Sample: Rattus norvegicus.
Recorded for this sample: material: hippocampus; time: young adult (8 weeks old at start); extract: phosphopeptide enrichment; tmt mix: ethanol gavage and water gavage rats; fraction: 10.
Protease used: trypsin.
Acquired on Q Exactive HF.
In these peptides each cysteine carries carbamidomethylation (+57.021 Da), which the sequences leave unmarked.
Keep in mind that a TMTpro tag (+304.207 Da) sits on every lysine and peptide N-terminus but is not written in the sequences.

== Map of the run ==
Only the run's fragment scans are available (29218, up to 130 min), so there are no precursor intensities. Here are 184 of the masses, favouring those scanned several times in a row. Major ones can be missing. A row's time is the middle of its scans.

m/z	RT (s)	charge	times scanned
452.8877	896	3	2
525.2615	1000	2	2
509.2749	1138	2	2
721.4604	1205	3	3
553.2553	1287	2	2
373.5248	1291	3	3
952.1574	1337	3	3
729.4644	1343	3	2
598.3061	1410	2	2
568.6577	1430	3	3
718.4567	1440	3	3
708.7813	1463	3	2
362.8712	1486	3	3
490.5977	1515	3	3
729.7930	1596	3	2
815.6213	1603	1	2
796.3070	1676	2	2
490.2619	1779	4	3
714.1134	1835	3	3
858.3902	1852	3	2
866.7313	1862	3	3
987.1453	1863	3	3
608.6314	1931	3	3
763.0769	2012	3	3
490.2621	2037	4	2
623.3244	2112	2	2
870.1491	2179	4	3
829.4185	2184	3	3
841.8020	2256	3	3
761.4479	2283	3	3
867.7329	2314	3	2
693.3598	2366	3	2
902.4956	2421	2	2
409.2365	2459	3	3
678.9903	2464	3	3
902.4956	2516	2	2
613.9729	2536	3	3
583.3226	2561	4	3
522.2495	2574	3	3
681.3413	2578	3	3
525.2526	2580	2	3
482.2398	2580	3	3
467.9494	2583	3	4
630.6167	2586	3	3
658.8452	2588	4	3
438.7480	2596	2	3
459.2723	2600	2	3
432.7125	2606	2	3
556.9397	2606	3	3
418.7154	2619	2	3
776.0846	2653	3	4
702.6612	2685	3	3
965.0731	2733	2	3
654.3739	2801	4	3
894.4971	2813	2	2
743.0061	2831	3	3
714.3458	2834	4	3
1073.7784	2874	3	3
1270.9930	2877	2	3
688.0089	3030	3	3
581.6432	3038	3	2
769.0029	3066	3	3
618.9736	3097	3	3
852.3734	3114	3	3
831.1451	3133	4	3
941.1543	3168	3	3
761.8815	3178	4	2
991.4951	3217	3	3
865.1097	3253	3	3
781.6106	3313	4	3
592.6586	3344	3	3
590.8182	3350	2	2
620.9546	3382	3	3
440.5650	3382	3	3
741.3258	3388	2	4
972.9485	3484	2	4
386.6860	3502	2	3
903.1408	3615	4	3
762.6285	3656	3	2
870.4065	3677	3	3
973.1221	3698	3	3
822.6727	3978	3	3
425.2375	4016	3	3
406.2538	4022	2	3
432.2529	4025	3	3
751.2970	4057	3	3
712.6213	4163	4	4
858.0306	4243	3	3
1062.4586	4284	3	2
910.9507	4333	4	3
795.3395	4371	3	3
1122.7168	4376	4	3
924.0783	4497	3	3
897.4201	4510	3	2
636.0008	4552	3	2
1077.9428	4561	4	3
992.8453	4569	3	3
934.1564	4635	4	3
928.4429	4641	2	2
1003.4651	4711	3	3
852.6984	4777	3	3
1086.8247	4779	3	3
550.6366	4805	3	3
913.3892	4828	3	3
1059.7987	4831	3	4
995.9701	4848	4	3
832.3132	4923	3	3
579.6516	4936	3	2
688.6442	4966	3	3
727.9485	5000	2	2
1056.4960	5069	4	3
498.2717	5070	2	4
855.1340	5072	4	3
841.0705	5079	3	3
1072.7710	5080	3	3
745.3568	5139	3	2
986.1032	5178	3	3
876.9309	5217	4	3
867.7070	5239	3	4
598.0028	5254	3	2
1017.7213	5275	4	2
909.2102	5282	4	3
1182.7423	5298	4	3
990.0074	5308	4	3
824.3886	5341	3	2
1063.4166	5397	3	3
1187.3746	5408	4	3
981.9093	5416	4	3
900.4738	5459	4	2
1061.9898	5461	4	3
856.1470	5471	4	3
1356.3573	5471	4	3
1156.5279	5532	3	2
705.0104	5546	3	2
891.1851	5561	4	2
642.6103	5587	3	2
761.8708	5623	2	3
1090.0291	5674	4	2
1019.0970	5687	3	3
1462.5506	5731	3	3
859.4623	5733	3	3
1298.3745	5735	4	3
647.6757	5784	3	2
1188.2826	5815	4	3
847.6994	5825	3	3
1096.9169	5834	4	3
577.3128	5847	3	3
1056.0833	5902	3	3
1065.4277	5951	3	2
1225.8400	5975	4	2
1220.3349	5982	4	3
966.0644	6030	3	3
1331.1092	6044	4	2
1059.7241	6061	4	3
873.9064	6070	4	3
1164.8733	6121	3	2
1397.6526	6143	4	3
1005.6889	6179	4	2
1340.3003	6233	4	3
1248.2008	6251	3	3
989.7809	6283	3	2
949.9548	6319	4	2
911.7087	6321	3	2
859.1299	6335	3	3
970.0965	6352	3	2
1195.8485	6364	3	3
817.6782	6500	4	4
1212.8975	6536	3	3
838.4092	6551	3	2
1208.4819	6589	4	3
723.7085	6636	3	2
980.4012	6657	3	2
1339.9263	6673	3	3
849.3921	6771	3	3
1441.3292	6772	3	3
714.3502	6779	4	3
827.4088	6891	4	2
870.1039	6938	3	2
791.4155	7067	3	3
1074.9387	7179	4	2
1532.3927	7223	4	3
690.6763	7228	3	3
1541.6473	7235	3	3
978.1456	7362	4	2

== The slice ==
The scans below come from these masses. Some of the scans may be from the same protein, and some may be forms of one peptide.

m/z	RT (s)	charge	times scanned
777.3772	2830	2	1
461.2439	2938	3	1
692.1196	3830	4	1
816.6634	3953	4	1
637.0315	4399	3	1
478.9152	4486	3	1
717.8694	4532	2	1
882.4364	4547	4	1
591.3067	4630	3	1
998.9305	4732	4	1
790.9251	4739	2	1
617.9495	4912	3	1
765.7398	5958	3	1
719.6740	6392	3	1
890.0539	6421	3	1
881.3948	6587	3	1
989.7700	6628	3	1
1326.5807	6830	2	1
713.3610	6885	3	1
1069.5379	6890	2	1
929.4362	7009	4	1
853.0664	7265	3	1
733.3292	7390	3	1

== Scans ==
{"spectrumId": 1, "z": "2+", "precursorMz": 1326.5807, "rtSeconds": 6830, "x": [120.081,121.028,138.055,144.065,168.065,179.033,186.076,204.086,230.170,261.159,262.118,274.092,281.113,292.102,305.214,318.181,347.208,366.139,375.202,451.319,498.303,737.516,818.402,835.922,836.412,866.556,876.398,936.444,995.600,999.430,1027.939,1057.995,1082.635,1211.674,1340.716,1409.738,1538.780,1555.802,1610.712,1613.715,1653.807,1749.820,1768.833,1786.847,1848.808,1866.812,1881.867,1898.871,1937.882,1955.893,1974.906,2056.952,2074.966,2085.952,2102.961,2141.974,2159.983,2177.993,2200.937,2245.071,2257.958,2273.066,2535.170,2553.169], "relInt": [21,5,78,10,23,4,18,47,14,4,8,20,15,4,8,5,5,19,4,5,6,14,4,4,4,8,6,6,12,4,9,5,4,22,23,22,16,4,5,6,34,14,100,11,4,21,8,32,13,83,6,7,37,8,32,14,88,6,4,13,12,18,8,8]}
Assignments: 281.113 y2+, 737.516 b1+, 866.556 b2+, 995.600 b3+, 1082.635 b4+, 1211.674 b5+, 1340.716 b6+, 876.398 b9++, 1866.812 b10+, 999.430 b11++, 1027.939 b12++, 1409.738 b7-H3PO4+, 1538.780 b8-H3PO4+, 1653.807 b9-H3PO4+, 1768.833 b10-H3PO4+, 1848.808 b10-H2O+, 262.118 internal-GFG, 318.181 internal-FGL, 375.202 internal-GFGL, 120.081 immonium F, 305.214 tag ion
Candidates, best first:
#1 KEESEES(ph)EDDMGFGLFD | 0.85

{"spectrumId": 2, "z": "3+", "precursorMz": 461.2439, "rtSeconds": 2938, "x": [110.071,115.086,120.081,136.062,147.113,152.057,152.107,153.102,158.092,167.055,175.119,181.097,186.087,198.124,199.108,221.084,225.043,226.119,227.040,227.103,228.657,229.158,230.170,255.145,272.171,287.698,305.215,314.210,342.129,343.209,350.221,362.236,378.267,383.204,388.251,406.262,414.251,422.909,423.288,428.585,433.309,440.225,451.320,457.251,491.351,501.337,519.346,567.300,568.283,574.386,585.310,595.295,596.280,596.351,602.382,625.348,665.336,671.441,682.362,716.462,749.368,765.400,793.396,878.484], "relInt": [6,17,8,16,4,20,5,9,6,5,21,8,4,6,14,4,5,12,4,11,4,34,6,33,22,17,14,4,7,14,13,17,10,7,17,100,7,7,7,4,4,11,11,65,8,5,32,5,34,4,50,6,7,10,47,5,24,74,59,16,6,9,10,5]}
Assignments: 175.119 y1+, 272.171 y2+, 343.209 y3+, 457.251 y4+, 585.310 y5+, 682.362 y6+, 406.262 b1+, 519.346 b2+, 158.092 y1-NH3+, 255.145 y2-NH3+, 440.225 y4-NH3+, 568.283 y5-NH3+, 665.336 y6-NH3+, 765.400 y7-H3PO4+, 383.204 y7-H3PO4++, 878.484 y8-H3PO4+, 501.337 b2-H2O+, 602.382 b3-H3PO4+, 378.267 a1+, 491.351 a2+, 428.585 precursor-H3PO4+++, 186.087 internal-NA, 198.124 internal-PQ-CO, 226.119 internal-PQ, 305.215 tag ion
Candidates, best first:
#1 TIT(ph)PQNAPR | 0.99
Protein: Mitochondrial fission regulator (Q7TP73)

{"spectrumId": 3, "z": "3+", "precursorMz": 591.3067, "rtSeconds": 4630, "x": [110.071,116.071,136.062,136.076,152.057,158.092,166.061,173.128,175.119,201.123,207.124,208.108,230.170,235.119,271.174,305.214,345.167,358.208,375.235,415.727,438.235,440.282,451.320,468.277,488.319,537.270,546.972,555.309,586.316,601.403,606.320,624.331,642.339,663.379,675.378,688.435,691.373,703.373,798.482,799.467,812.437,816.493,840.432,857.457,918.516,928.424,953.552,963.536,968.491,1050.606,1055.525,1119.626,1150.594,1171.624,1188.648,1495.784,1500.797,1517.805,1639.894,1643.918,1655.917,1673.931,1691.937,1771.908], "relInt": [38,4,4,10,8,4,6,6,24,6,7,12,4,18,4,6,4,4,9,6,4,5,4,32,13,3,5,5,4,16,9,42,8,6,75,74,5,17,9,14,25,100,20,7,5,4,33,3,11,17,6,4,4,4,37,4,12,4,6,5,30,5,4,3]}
Assignments: 175.119 y1+, 375.235 y3+, 488.319 y4+, 601.403 y5+, 688.435 y6+, 816.493 y7+, 953.552 y8+, 1050.606 y9+, 468.277 b1+, 555.309 b2+, 158.092 y1-NH3+, 271.174 y2-NH3+, 358.208 y3-NH3+, 798.482 y7-H2O+, 799.467 y7-NH3+, 1119.626 y10-H3PO4+, 624.331 b3-H3PO4+, 537.270 b7-H3PO4++, 440.282 a1+, 1771.908 precursor+, 173.128 internal-SL-CO, 201.123 internal-SL, 207.124 internal-PH-CO, 235.119 internal-PH, 110.071 immonium H, 136.076 immonium Y, 305.214 tag ion
Candidates, best first:
#1 YSS(ph)PHQSLLSIR | 0.99
Protein: Sodium channel protein type 1 subunit alpha (Scn1a, P04774)

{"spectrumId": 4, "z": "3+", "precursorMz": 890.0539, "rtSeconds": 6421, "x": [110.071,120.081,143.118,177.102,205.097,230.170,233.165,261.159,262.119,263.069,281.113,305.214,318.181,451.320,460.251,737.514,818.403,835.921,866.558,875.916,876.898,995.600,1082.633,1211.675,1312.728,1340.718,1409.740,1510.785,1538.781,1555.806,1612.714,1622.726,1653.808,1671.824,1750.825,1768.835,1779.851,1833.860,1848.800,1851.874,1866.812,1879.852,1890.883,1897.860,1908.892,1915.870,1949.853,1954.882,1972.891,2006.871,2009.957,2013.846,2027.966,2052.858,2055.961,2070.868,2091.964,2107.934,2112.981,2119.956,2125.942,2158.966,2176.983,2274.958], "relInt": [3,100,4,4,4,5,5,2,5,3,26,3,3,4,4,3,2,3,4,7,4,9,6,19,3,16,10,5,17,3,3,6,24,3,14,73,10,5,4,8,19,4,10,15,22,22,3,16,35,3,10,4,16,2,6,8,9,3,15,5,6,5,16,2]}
Assignments: 281.113 y2+, 737.514 b1+, 866.558 b2+, 995.600 b3+, 1082.633 b4+, 1211.675 b5+, 1340.718 b6+, 1866.812 b10+, 2013.846 b11+, 2070.868 b12+, 2274.958 b14+, 1409.740 b7-H3PO4+, 1653.808 b9-H3PO4+, 1768.835 b10-H3PO4+, 1848.800 b10-H2O+, 1915.870 b11-H3PO4+, 1949.853 b11-CH4SO+, 1972.891 b12-H3PO4+, 2006.871 b12-CH4SO+, 2052.858 b12-H2O+, 2119.956 b13-H3PO4+, 2176.983 b14-H3PO4+, 1312.728 a6+, 177.102 internal-GF-CO, 205.097 internal-GF, 233.165 internal-LF-CO, 261.159 internal-LF, 262.119 internal-GFG, 263.069 internal-DM(ox), 318.181 internal-FGL, 120.081 immonium F, 305.214 tag ion
Candidates, best first:
#1 KEESEES(ph)DEDM(ox)GFGLFD | 0.99
Protein: Large ribosomal subunit protein uL10 (Rplp0, P19945)

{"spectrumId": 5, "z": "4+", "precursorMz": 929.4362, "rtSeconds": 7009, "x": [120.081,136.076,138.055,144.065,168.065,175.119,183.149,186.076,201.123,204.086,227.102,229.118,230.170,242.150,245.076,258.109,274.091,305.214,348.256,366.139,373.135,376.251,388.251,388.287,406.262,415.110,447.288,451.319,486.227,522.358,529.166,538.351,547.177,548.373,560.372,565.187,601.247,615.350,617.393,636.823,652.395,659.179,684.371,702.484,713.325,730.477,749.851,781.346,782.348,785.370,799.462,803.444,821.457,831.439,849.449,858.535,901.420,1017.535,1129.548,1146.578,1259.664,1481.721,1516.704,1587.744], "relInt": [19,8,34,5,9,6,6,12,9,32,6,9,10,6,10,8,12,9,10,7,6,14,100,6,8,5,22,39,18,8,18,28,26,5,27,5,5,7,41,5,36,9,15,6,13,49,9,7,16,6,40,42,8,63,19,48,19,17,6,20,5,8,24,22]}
Assignments: 451.319 y1+, 538.351 y2+, 652.395 y3+, 799.462 y4+, 1017.535 y6+, 1146.578 y7+, 1259.664 y8+, 376.251 b1+, 447.288 b2+, 560.372 b3+, 617.393 b4+, 730.477 b5+, 858.535 b6+, 1129.548 y7-NH3+, 1516.704 b12-H3PO4+, 1587.744 b13-H3PO4+, 348.256 a1+, 702.484 a5+, 201.123 internal-DI-CO, 229.118 internal-DI, 242.150 internal-LQ, 245.076 internal-DE, 258.109 internal-EQ, 373.135 internal-DEQ, 120.081 immonium F, 305.214 tag ion
Candidates, best first:
#1 AALGLQDS(ph)DDEDAAVDIDEQIESMFNSK | 0.99
Protein: Probable ATP-dependent RNA helicase DDX46 (Ddx46, Q62780)

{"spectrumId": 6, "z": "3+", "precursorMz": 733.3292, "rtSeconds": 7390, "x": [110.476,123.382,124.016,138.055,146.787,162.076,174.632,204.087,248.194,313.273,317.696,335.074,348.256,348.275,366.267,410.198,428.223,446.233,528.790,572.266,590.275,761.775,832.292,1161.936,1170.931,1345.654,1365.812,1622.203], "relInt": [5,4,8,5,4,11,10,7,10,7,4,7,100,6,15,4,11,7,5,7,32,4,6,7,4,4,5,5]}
Assignments: -
Candidates, best first: no confident match

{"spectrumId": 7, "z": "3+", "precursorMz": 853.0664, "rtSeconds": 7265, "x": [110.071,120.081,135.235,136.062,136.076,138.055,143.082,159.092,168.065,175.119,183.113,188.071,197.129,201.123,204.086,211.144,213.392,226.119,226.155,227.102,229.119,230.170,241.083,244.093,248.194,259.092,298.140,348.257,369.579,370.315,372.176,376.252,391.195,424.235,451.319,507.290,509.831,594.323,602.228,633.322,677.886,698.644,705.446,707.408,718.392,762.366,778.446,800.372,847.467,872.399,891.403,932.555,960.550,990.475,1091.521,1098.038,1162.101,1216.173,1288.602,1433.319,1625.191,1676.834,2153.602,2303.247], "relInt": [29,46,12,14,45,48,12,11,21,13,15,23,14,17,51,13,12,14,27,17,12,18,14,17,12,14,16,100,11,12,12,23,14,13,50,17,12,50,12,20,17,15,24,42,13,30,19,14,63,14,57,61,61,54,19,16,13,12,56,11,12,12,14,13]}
Assignments: 175.119 y1+, 391.195 y3+, 633.322 y5+, 762.366 y6+, 891.403 y7+, 990.475 y8+, 1091.521 y9+, 376.252 b1+, 507.290 b2+, 594.323 b3+, 707.408 b4+, 778.446 b5+, 1288.602 y11-H3PO4+, 847.467 b6-H3PO4+, 960.550 b7-H3PO4+, 348.257 a1+, 183.113 internal-SI-H2O, 201.123 internal-SI, 229.119 internal-VE, 241.083 internal-EE-H2O, 259.092 internal-EE, 372.176 internal-EEL
Candidates, best first:
#1 AMSIAS(ph)ILT(ph)NTVEELEESR | 0.98
Protein: Sodium channel protein type 1 subunit alpha (Scn1a, P04774)

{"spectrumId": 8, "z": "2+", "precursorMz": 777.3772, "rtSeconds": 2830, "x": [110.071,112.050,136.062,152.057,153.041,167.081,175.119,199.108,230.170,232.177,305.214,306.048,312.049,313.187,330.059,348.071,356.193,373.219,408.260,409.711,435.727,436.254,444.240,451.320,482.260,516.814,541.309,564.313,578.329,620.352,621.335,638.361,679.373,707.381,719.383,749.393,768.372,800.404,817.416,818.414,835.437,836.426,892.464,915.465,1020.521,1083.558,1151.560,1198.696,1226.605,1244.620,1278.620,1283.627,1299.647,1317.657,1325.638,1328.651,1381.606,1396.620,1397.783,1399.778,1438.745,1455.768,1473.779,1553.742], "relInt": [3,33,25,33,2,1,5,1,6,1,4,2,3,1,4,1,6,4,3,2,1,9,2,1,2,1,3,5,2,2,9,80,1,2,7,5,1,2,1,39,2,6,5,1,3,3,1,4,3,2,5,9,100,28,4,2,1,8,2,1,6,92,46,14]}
Assignments: 175.119 y1+, 373.219 y3+, 541.309 y5+, 638.361 y6+, 436.254 b1+, 564.313 b2+, 621.335 b3+, 749.393 b4+, 356.193 y3-NH3+, 620.352 y6-H2O+, 707.381 y7-H3PO4+, 835.437 y8-H3PO4+, 892.464 y9-H3PO4+, 1020.521 y10-H3PO4+, 818.414 b5-H3PO4+, 915.465 b6-H3PO4+, 1083.558 b8-H3PO4+, 408.260 a1+, 768.372 precursor-H2O++, 1553.742 precursor+, 305.214 tag ion
Candidates, best first:
#1 MQGQS(ph)PPAPTR | 0.99
Protein: Cytoskeleton-associated protein 5 (Ckap5, A0A8I6ALB1)

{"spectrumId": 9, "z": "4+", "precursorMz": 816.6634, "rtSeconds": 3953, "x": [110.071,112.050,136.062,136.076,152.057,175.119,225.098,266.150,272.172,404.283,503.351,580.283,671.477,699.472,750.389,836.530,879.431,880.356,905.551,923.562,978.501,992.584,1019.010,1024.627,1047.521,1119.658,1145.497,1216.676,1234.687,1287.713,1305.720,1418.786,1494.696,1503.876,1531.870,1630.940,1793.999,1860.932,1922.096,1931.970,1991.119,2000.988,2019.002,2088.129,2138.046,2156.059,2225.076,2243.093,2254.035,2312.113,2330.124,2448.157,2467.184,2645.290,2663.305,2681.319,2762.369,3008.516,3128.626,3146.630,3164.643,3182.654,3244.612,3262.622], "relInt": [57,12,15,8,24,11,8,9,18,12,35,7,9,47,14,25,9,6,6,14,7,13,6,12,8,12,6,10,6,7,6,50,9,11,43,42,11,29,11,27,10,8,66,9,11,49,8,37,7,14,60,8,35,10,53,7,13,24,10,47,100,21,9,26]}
Assignments: 175.119 y1+, 580.283 y5+, 750.389 y7+, 879.431 y8+, 2254.035 y20+, 404.283 b1+, 503.351 b2+, 699.472 b4+, 836.530 b5+, 923.562 b6+, 1234.687 b9+, 1305.720 b10+, 1494.696 y14-H3PO4+, 1860.932 y17-H3PO4+, 1931.970 y18-H3PO4+, 2019.002 y19-H3PO4+, 2156.059 y20-H3PO4+, 2243.093 y21-H3PO4+, 2330.124 y22-H3PO4+, 2467.184 y23-H3PO4+, 2663.305 y25-H3PO4+, 2762.369 y26-H3PO4+, 905.551 b6-H2O+, 992.584 b7-H2O+, 1216.676 b9-H2O+, 1287.713 b10-H2O+, 2088.129 b17-H3PO4+, 671.477 a4+, 225.098 internal-HS, 110.071 immonium H, 136.076 immonium Y
Candidates, best first:
#1 VVPVHSSHSAPIRPSYS(ph)AQEGLGGYQR | 0.65
#2 VVPVHSSHSAPIRPS(ph)YSAQEGLGGYQR | 0.35
The doubt is over which residue is modified.
Protein: Tensin 1 (Tns1, A0A8I6A656)

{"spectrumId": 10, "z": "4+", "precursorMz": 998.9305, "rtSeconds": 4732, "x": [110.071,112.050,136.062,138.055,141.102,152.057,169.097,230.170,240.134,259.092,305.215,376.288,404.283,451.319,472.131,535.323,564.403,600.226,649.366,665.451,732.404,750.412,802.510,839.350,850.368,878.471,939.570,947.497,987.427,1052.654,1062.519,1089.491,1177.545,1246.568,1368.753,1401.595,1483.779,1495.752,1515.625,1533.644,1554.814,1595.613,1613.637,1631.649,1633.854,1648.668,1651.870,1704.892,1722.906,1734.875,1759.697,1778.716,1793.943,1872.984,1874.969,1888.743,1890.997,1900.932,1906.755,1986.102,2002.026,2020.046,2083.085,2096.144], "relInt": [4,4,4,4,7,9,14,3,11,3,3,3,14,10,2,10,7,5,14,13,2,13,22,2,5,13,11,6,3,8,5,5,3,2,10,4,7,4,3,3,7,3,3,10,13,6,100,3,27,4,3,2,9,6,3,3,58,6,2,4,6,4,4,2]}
Assignments: 451.319 y1+, 564.403 y2+, 665.451 y3+, 802.510 y4+, 939.570 y5+, 1052.654 y6+, 1368.753 y9+, 1483.779 y10+, 1554.814 y11+, 1651.870 y12+, 1722.906 y13+, 1793.943 y14+, 1890.997 y15+, 2020.046 y16+, 404.283 b1+, 535.323 b2+, 649.366 b3+, 750.412 b4+, 878.471 b5+, 1633.854 y12-H2O+, 1704.892 y13-H2O+, 1872.984 y15-H2O+, 2002.026 y16-H2O+, 1613.637 y26-NH3++, 732.404 b4-H2O+, 947.497 b6-H3PO4+, 1062.519 b7-H3PO4+, 1177.545 b8-H3PO4+, 376.288 a1+, 141.102 internal-PA-CO, 169.097 internal-PA, 240.134 internal-PAA, 259.092 internal-EE, 600.226 internal-PADNSD, 110.071 immonium H, 305.215 tag ion
Candidates, best first:
#1 VMNTQS(ph)DDS(ph)GDDDEEPAAPADNSDLHHTLK | 0.99
Protein: Oxysterol-binding protein (Osbp2, D3ZHG4)

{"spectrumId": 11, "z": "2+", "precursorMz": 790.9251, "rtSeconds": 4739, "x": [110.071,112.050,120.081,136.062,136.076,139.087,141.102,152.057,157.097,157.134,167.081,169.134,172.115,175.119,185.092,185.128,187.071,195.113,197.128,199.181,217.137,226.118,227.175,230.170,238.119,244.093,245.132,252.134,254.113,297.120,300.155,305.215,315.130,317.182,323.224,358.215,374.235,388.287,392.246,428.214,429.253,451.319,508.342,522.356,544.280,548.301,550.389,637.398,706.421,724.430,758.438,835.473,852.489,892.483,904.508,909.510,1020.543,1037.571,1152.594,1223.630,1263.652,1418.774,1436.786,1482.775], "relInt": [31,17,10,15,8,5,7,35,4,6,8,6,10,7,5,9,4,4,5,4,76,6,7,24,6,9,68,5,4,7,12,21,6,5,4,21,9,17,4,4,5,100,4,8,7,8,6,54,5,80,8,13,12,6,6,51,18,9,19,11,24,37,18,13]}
Assignments: -
Candidates, best first: not identified

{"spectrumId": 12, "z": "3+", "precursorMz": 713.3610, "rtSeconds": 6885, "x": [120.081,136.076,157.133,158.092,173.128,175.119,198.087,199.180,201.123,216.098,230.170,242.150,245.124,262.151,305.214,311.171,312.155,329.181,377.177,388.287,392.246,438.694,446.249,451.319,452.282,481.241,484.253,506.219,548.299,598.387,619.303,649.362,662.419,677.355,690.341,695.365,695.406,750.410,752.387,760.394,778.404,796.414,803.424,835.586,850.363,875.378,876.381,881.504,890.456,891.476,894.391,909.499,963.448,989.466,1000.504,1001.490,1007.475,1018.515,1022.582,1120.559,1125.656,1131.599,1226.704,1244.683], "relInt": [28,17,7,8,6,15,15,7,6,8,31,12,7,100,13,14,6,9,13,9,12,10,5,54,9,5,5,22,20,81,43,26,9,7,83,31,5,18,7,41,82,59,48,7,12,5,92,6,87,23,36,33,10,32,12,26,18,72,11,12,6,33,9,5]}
Assignments: 175.119 y1+, 262.151 y2+, 377.177 y3+, 506.219 y4+, 619.303 y5+, 690.341 y6+, 803.424 y7+, 890.456 y8+, 1018.515 y9+, 1131.599 y10+, 1244.683 y11+, 392.246 b1+, 894.391 b5+, 1007.475 b6+, 1120.559 b7+, 158.092 y1-NH3+, 245.124 y2-NH3+, 1000.504 y9-H2O+, 1001.490 y9-NH3+, 548.299 b3-H3PO4+, 695.365 b4-H3PO4+, 796.414 b5-H3PO4+, 876.381 b5-H2O+, 909.499 b6-H3PO4+, 989.466 b6-H2O+, 1022.582 b7-H3PO4+, 173.128 internal-SL-CO, 198.087 internal-QS-H2O, 201.123 internal-SL, 216.098 internal-QS, 242.150 internal-LQ, 311.171 internal-LQS-H2O, 329.181 internal-LQS, 120.081 immonium F, 305.214 tag ion
Candidates, best first:
#1 SS(ph)SFTLLQSLAIEDSR | 0.50
#2 SSS(ph)FTLLQSLAIEDSR | 0.45
The doubt is over which residue is modified.
Protein: HECT domain E3 ubiquitin protein ligase 4 (Hectd4, A0A8I5ZZM0)

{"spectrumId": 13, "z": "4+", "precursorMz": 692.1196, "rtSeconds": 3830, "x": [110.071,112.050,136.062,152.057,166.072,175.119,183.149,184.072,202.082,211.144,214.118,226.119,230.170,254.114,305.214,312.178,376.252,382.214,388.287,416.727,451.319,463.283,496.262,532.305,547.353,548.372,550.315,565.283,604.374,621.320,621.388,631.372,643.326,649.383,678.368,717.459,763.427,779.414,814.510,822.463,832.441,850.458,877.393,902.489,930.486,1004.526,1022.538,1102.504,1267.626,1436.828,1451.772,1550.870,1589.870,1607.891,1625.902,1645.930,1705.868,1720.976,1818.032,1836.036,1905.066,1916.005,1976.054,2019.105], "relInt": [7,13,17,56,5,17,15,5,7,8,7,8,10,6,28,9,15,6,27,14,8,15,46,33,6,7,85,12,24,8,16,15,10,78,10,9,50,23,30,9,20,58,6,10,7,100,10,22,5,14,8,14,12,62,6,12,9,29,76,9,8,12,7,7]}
Assignments: 175.119 y1+, 312.178 y2+, 496.262 y4+, 877.393 y7+, 1102.504 y9+, 1705.868 y12+, 1916.005 y14+, 376.252 b1+, 463.283 b2+, 550.315 b3+, 649.383 b4+, 763.427 b5+, 850.458 b6+, 565.283 y5-H3PO4+, 678.368 y6-H3PO4+, 779.414 y7-H3PO4+, 1004.526 y9-H3PO4+, 1436.828 y10-H3PO4+, 1550.870 y11-H3PO4+, 1607.891 y12-H3PO4+, 1720.976 y13-H3PO4+, 1818.032 y14-H3PO4+, 1905.066 y15-H3PO4+, 2019.105 y16-H3PO4+, 532.305 b3-H2O+, 631.372 b4-H2O+, 832.441 b6-H2O+, 930.486 b7-NH3+, 621.388 a4+, 822.463 a6+, 183.149 internal-PL-CO, 184.072 internal-NS-H2O, 202.082 internal-NS, 211.144 internal-PL, 214.118 internal-VN, 226.119 internal-PQ, 547.353 internal-NK, 604.374 internal-GNK, 717.459 internal-LGNK, 814.510 internal-PLGNK, 110.071 immonium H, 305.214 tag ion
Candidates, best first:
#1 ASSVNSPLGNKPQTLS(ph)PSHR | 0.99
Protein: Zinc finger C2HC domain-containing protein 1A (Zc2hc1a, A0A8I6AU51)

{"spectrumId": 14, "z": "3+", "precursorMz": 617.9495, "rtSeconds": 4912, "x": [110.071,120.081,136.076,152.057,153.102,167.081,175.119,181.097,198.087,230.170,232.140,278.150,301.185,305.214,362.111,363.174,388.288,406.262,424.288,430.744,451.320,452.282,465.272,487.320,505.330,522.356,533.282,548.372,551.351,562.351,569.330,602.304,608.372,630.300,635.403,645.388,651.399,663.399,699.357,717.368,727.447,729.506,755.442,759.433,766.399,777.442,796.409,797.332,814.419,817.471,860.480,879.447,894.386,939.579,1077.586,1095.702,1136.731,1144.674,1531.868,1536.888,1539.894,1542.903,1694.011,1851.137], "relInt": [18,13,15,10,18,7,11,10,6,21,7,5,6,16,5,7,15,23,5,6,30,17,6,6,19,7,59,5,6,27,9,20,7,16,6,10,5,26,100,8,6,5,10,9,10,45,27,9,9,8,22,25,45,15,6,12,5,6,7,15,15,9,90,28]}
Assignments: 175.119 y1+, 232.140 y2+, 533.282 y5+, 797.332 y7+, 894.386 y8+, 406.262 b1+, 505.330 b2+, 562.351 b3+, 663.399 b4+, 777.442 b5+, 602.304 y6-H3PO4+, 699.357 y7-H3PO4+, 796.409 y8-H3PO4+, 487.320 b2-H2O+, 645.388 b4-H2O+, 759.433 b5-H2O+, 860.480 b6-H3PO4+, 635.403 a4+, 362.111 internal-PPS(ph), 120.081 immonium F, 305.214 tag ion
Candidates, best first:
#1 TVGTNT(ph)PPS(ph)PGFGR | 0.99
Protein: Tensin 1 (Tns1, A0A8I6A656)

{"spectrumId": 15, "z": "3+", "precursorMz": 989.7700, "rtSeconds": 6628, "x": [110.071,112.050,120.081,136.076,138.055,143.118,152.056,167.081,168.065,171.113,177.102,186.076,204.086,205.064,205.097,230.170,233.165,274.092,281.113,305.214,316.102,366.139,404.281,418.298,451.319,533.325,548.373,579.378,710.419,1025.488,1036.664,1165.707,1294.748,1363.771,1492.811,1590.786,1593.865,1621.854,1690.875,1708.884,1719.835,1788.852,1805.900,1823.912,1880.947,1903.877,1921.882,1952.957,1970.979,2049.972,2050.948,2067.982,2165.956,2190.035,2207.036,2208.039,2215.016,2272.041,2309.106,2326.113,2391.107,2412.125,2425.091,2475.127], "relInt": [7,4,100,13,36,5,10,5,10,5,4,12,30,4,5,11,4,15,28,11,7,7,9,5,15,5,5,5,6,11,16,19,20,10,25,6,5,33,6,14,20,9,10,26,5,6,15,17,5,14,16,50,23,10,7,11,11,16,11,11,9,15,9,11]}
Relative to scan 4, the neutral mass is about 299.15 Da heavier. Recurring here: that scan's y2+. Moved by the same mass: that scan's b1+ to 1036.664 (b4+ here), b2+ to 1165.707 (b5+ here), b3+ to 1294.748 (b6+ here), b10+ to 2165.956 (b13+ here).
Assignments: 281.113 y2+, 404.281 b1+, 533.325 b2+, 1036.664 b4+, 1165.707 b5+, 1294.748 b6+, 1590.786 b8+, 1719.835 b9+, 1921.882 b11+, 2050.948 b12+, 2165.956 b13+, 1363.771 b7-H3PO4+, 1492.811 b8-H3PO4+, 1621.854 b9-H3PO4+, 1708.884 b10-H3PO4+, 1788.852 b10-H2O+, 1823.912 b11-H3PO4+, 1903.877 b11-H2O+, 1952.957 b12-H3PO4+, 2067.982 b13-H3PO4+, 2215.016 b14-H3PO4+, 2272.041 b15-H3PO4+, 143.118 internal-GL-CO, 171.113 internal-GL, 177.102 internal-GF-CO, 205.064 internal-M(ox)G, 205.097 internal-GF, 120.081 immonium F, 305.214 tag ion
Candidates, best first:
#1 VEAKEES(ph)EESDEDM(ox)GFGLFD | 0.99
Protein: Large ribosomal subunit protein uL10 (Rplp0, P19945)

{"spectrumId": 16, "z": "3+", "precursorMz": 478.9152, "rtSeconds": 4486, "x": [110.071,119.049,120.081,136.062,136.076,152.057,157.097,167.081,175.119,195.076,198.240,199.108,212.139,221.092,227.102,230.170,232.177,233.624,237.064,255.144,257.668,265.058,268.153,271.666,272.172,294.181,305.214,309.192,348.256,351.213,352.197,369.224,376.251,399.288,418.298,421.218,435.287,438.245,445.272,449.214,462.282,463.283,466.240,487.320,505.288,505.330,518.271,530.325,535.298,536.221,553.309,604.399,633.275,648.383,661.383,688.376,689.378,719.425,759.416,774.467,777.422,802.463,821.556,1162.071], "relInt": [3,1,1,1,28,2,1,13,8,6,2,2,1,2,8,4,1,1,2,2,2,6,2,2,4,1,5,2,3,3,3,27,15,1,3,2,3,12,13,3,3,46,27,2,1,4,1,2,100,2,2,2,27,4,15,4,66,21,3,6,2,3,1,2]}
Assignments: 175.119 y1+, 272.172 y2+, 369.224 y3+, 536.221 y4+, 633.275 y5+, 376.251 b1+, 463.283 b2+, 689.378 b4+, 802.463 b5+, 255.144 y2-NH3+, 351.213 y3-H2O+, 352.197 y3-NH3+, 438.245 y4-H3PO4+, 535.298 y5-H3PO4+, 268.153 y5-H3PO4++, 648.383 y6-H3PO4+, 777.422 y7-H3PO4+, 445.272 b2-H2O+, 348.256 a1+, 435.287 a2+, 661.383 a4+, 774.467 a5+, 199.108 internal-PE-CO, 227.102 internal-PE, 237.064 internal-PS(ph)-CO, 265.058 internal-PS(ph), 305.214 tag ion
Candidates, best first:
#1 ASPELPS(ph)PPR | 0.99
Protein: Oxysterol-binding protein (Osbp2, D3ZHG4)

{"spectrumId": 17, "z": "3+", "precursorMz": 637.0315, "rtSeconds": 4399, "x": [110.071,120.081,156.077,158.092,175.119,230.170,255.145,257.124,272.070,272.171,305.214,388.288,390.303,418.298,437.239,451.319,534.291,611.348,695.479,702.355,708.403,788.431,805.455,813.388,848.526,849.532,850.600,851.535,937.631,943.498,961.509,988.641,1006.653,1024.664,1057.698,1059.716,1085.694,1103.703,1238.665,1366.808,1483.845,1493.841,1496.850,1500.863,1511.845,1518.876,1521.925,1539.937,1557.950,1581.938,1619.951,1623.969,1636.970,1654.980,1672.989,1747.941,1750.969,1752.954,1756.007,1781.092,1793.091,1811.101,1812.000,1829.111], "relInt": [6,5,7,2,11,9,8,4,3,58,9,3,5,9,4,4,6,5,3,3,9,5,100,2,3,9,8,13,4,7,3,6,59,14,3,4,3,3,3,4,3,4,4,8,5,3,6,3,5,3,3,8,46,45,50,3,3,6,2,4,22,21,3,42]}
Assignments: 175.119 y1+, 272.171 y2+, 611.348 y5+, 708.403 y6+, 805.455 y7+, 418.298 b1+, 850.600 b2+, 937.631 b3+, 158.092 y1-NH3+, 255.145 y2-NH3+, 788.431 y7-NH3+, 961.509 y9-H3PO4+, 1006.653 b4-H3PO4+, 1103.703 b5-H3PO4+, 1539.937 b9-H3PO4+, 390.303 a1+, 437.239 internal-PPLE, 534.291 internal-PPPLE, 305.214 tag ion
Candidates, best first:
#1 LKSS(ph)PPPLEPR | 0.98
Protein: Glutamate receptor-interacting protein 2 (Grip2, Q9WTW1)

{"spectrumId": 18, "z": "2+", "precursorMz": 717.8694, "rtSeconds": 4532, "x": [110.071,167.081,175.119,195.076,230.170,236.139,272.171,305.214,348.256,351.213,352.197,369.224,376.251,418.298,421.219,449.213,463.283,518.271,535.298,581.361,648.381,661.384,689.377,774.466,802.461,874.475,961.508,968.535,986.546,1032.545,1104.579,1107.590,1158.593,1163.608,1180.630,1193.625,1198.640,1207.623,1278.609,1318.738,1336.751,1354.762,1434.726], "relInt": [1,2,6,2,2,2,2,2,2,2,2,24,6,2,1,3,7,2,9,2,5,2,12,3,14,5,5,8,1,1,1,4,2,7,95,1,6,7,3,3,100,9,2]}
Same neutral mass as scan 16, at another charge. Shared peaks include scan 16's b1+, b2+, b4+, b5+, y1+, y2+ and y3+.
Assignments: 175.119 y1+, 272.171 y2+, 369.224 y3+, 376.251 b1+, 463.283 b2+, 689.377 b4+, 802.461 b5+, 351.213 y3-H2O+, 352.197 y3-NH3+, 535.298 y5-H3PO4+, 648.381 y6-H3PO4+, 874.475 y8-H3PO4+, 961.508 y9-H3PO4+, 968.535 b7-H3PO4+, 348.256 a1+, 661.384 a4+, 774.466 a5+, 1434.726 precursor+, 305.214 tag ion
Candidates, best first:
#1 ASPELPS(ph)PPR | 0.99
Protein: Oxysterol-binding protein (Osbp2, D3ZHG4)

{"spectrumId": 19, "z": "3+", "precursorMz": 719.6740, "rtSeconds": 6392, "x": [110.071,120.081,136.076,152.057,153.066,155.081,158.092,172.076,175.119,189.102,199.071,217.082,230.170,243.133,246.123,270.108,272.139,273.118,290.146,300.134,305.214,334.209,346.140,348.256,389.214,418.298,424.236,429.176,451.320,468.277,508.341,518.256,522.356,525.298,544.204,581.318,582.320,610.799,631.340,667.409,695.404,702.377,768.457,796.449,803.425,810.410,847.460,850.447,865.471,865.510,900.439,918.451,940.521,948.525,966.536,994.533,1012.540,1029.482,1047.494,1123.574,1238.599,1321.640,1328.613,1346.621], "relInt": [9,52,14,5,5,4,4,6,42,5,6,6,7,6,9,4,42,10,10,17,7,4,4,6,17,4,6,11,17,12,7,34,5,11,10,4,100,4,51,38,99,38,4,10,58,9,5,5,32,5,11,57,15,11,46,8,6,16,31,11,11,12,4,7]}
Assignments: 175.119 y1+, 290.146 y2+, 389.214 y3+, 518.256 y4+, 631.340 y5+, 702.377 y6+, 803.425 y7+, 468.277 b1+, 525.298 b2+, 582.320 b3+, 695.404 b4+, 796.449 b5+, 158.092 y1-NH3+, 273.118 y2-NH3+, 900.439 y8-NH3+, 1029.482 y9-NH3+, 865.471 b6-H3PO4+, 1012.540 b7-H3PO4+, 667.409 a4+, 768.457 a5+, 243.133 internal-IE, 120.081 immonium F, 136.076 immonium Y, 305.214 tag ion
Candidates, best first:
#1 YGGITS(ph)FENTAIEVDR via the M+1 peak | 0.90

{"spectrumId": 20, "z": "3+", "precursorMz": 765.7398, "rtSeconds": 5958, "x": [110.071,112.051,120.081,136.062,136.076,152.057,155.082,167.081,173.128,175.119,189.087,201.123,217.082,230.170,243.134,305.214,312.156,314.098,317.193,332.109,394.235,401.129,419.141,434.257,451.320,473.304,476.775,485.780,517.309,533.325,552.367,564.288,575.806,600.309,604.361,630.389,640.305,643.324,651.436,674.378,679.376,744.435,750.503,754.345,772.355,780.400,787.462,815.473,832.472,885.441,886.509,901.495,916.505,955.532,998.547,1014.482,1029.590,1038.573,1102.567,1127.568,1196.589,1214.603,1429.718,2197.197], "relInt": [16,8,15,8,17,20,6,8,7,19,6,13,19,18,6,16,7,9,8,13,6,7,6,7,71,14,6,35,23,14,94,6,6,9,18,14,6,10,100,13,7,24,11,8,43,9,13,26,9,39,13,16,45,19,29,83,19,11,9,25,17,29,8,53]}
Assignments: 451.320 y1+, 552.367 y2+, 651.436 y3+, 750.503 y4+, 772.355 b4+, 885.441 b5+, 1014.482 b6+, 1127.568 b7+, 1214.603 b8+, 473.304 b2-H3PO4+, 640.305 b3-H2O+, 674.378 b4-H3PO4+, 754.345 b4-H2O+, 787.462 b5-H3PO4+, 916.505 b6-H3PO4+, 1029.590 b7-H3PO4+, 1196.589 b8-H2O+, 173.128 internal-LS-CO, 189.087 internal-SE-CO, 201.123 internal-LS, 217.082 internal-SE, 243.134 internal-LE, 314.098 internal-SED-H2O, 332.109 internal-SED, 419.141 internal-SEDS, 305.214 tag ion
Candidates, best first:
#1 S(ph)VSNLELSEDSVVTK | 0.95
Protein: Endoplasmic reticulum junction formation protein lunapark (Lnpk, A6HMC2)

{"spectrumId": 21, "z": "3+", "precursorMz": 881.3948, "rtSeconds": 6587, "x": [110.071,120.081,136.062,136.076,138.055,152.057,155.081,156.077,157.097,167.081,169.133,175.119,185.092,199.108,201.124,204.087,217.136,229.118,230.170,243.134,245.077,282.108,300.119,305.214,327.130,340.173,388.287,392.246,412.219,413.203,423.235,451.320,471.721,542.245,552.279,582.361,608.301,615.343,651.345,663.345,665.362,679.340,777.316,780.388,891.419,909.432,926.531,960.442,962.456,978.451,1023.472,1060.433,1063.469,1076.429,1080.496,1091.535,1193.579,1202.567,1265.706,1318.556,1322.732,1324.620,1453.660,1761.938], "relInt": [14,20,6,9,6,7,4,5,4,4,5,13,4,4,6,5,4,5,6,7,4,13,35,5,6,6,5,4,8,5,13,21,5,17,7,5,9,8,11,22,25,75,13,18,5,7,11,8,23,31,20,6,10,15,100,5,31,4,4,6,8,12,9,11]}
Assignments: 175.119 y1+, 423.235 y3+, 552.279 y4+, 665.362 y5+, 780.388 y6+, 909.432 y7+, 1023.472 y8+, 1080.496 y9+, 1193.579 y10+, 1324.620 y11+, 1453.660 y12+, 392.246 b1+, 777.316 b4+, 1076.429 b7+, 1318.556 b9+, 891.419 y7-H2O+, 1063.469 y9-NH3+, 960.442 y17-NH3++, 608.301 b3-H3PO4+, 679.340 b4-H3PO4+, 978.451 b7-H3PO4+, 1091.535 b8-H3PO4+, 157.097 internal-PS-CO, 167.081 internal-PS-H2O, 185.092 internal-PS, 201.124 internal-DL-CO, 229.118 internal-DL, 243.134 internal-LE, 245.077 internal-ED, 282.108 internal-PSD-H2O, 300.119 internal-PSD, 413.203 internal-PSDL, 542.245 internal-PSDLE, 120.081 immonium F, 305.214 tag ion
Candidates, best first:
#1 SM(ox)S(ph)APSDLEMIGNEDLEFTR | 0.98
Protein: HECT domain E3 ubiquitin protein ligase 4 (Hectd4, A0A8I5ZZM0)

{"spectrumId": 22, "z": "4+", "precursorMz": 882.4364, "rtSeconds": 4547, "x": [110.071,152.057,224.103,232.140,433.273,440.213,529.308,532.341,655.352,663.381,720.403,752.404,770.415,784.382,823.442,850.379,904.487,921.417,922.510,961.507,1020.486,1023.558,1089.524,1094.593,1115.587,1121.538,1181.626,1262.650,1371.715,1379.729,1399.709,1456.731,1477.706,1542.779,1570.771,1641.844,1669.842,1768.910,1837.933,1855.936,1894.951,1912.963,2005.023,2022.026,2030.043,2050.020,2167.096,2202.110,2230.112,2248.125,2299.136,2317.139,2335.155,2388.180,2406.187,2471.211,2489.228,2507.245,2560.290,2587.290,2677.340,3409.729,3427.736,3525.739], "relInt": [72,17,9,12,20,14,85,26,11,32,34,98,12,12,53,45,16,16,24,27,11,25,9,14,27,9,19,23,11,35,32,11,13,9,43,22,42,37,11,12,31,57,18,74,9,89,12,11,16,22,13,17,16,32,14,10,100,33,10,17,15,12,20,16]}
Assignments: 232.140 y2+, 529.308 y5+, 850.379 y8+, 921.417 y9+, 1020.486 y10+, 1121.538 y11+, 1477.706 y15+, 433.273 b1+, 532.341 b2+, 663.381 b3+, 720.403 b4+, 904.487 b6+, 961.507 b7+, 1115.587 b9+, 1262.650 b10+, 1399.709 b11+, 1456.731 b12+, 1570.771 b13+, 1669.842 b14+, 1768.910 b15+, 1855.936 b16+, 1912.963 b17+, 2050.020 b18+, 2248.125 b20+, 2335.155 b21+, 2406.187 b22+, 2507.245 b23+, 2677.340 b25+, 655.352 y7-H3PO4+, 752.404 y8-H3PO4+, 823.442 y9-H3PO4+, 922.510 y10-H3PO4+, 1023.558 y11-H3PO4+, 1094.593 y12-H3PO4+, 1181.626 y13-H3PO4+, 1379.729 y15-H3PO4+, 2030.043 y22-H3PO4+, 2167.096 y23-H3PO4+, 1837.933 b16-H2O+, 1894.951 b17-H2O+, 2230.112 b20-H2O+, 2317.139 b21-H2O+, 2388.180 b22-H2O+, 2489.228 b23-H2O+, 1542.779 b30-H3PO4++, 1371.715 a11+, 1641.844 a14+, 2022.026 a18+, 110.071 immonium H
Candidates, best first:
#1 QVMGPSGPGFHGNVVSGHPTSATVAPGS(ph)PSLGR | 0.99
Protein: Tensin 1 (Tns1, A0A8I6A656)

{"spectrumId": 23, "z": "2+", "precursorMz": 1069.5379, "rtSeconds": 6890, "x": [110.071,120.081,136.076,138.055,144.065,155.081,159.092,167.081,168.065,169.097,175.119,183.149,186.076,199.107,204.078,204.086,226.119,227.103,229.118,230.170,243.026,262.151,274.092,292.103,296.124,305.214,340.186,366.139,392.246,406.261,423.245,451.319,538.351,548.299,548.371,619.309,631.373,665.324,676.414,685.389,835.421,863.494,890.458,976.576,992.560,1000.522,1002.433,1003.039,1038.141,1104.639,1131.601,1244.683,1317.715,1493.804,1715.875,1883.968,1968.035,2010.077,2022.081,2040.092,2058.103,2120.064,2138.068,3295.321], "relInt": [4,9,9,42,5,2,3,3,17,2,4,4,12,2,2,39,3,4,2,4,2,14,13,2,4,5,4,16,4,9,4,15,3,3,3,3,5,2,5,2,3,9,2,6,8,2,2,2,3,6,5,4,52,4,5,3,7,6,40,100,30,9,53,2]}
Assignments: 175.119 y1+, 262.151 y2+, 619.309 y5+, 890.458 y8+, 1131.601 y10+, 1244.683 y11+, 392.246 b1+, 548.299 b3-H2O+, 2138.068 precursor+, 120.081 immonium F, 305.214 tag ion
Candidates, best first:
#1 SSSFT(ph)LLQSLAIEDSR | 0.30
#2 SSS(ph)FTLLQSLAIEDSR | 0.30
#3 SS(ph)SFTLLQSLAIEDSR | 0.30
The doubt is over which residue is modified.
Protein: HECT domain E3 ubiquitin protein ligase 4 (Hectd4, A0A8I5ZZM0)

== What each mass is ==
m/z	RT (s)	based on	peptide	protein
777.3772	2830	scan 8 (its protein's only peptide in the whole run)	MQGQS(ph)PPAPTR	Ckap5 (rests on one peptide)
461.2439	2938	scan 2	TIT(ph)PQNAPR	Mitochondrial fission regulator (Q7TP73)
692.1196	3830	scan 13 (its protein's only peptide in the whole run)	ASSVNSPLGNKPQTLS(ph)PSHR	Zc2hc1a (rests on one peptide)
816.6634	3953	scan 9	VVPVHSSHSAPIRPSYS(ph)AQEGLGGYQR (site uncertain)	Tns1
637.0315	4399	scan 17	LKSS(ph)PPPLEPR	Grip2
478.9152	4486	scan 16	ASPELPS(ph)PPR	Osbp2
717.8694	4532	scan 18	ASPELPS(ph)PPR	Osbp2
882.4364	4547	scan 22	QVMGPSGPGFHGNVVSGHPTSATVAPGS(ph)PSLGR	Tns1
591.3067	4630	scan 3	YSS(ph)PHQSLLSIR	Scn1a
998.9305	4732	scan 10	VMNTQS(ph)DDS(ph)GDDDEEPAAPADNSDLHHTLK	Osbp2
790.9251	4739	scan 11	no label	-
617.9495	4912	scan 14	TVGTNT(ph)PPS(ph)PGFGR	Tns1
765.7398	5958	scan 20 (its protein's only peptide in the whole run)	S(ph)VSNLELSEDSVVTK	Lnpk (rests on one peptide)
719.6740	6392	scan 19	YGGITS(ph)FENTAIEVDR via the M+1 peak	-
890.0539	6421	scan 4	KEESEES(ph)DEDM(ox)GFGLFD	Rplp0
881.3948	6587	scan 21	SM(ox)S(ph)APSDLEMIGNEDLEFTR	Hectd4
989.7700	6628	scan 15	VEAKEES(ph)EESDEDM(ox)GFGLFD	Rplp0
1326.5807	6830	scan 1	KEESEES(ph)EDDMGFGLFD	-
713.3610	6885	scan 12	SS(ph)SFTLLQSLAIEDSR (site uncertain)	Hectd4
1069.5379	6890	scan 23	SSSFT(ph)LLQSLAIEDSR (site uncertain)	Hectd4
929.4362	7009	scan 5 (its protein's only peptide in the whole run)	AALGLQDS(ph)DDEDAAVDIDEQIESMFNSK	Ddx46 (rests on one peptide)
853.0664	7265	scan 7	AMSIAS(ph)ILT(ph)NTVEELEESR	Scn1a
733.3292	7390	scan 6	no label	-

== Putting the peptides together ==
- Scans 3 and 7: 2 peptides of Sodium channel protein type 1 subunit alpha (Scn1a, P04774). These scans cover residues 549-560 and 713-731 of its 2009 residues.
- Scans 4 and 15: 2 peptides of Large ribosomal subunit protein uL10 (Rplp0, P19945). These scans cover residues 298-317 of its 317 residues.
- Scans 9, 14 and 22: 3 peptides of Tensin 1 (Tns1, A0A8I6A656). These scans cover residues 740-766, 1364-1377 and 1396-1428 of its 1916 residues.
- Scans 10, 16 and 18: 2 peptides of Oxysterol-binding protein (Osbp2, D3ZHG4). These scans cover residues 112-121 and 264-293 of its 947 residues.
- Scans 12, 21 and 23: 2 peptides of HECT domain E3 ubiquitin protein ligase 4 (Hectd4, A0A8I5ZZM0). These scans cover residues 1611-1630 and 1648-1663 of its 4506 residues.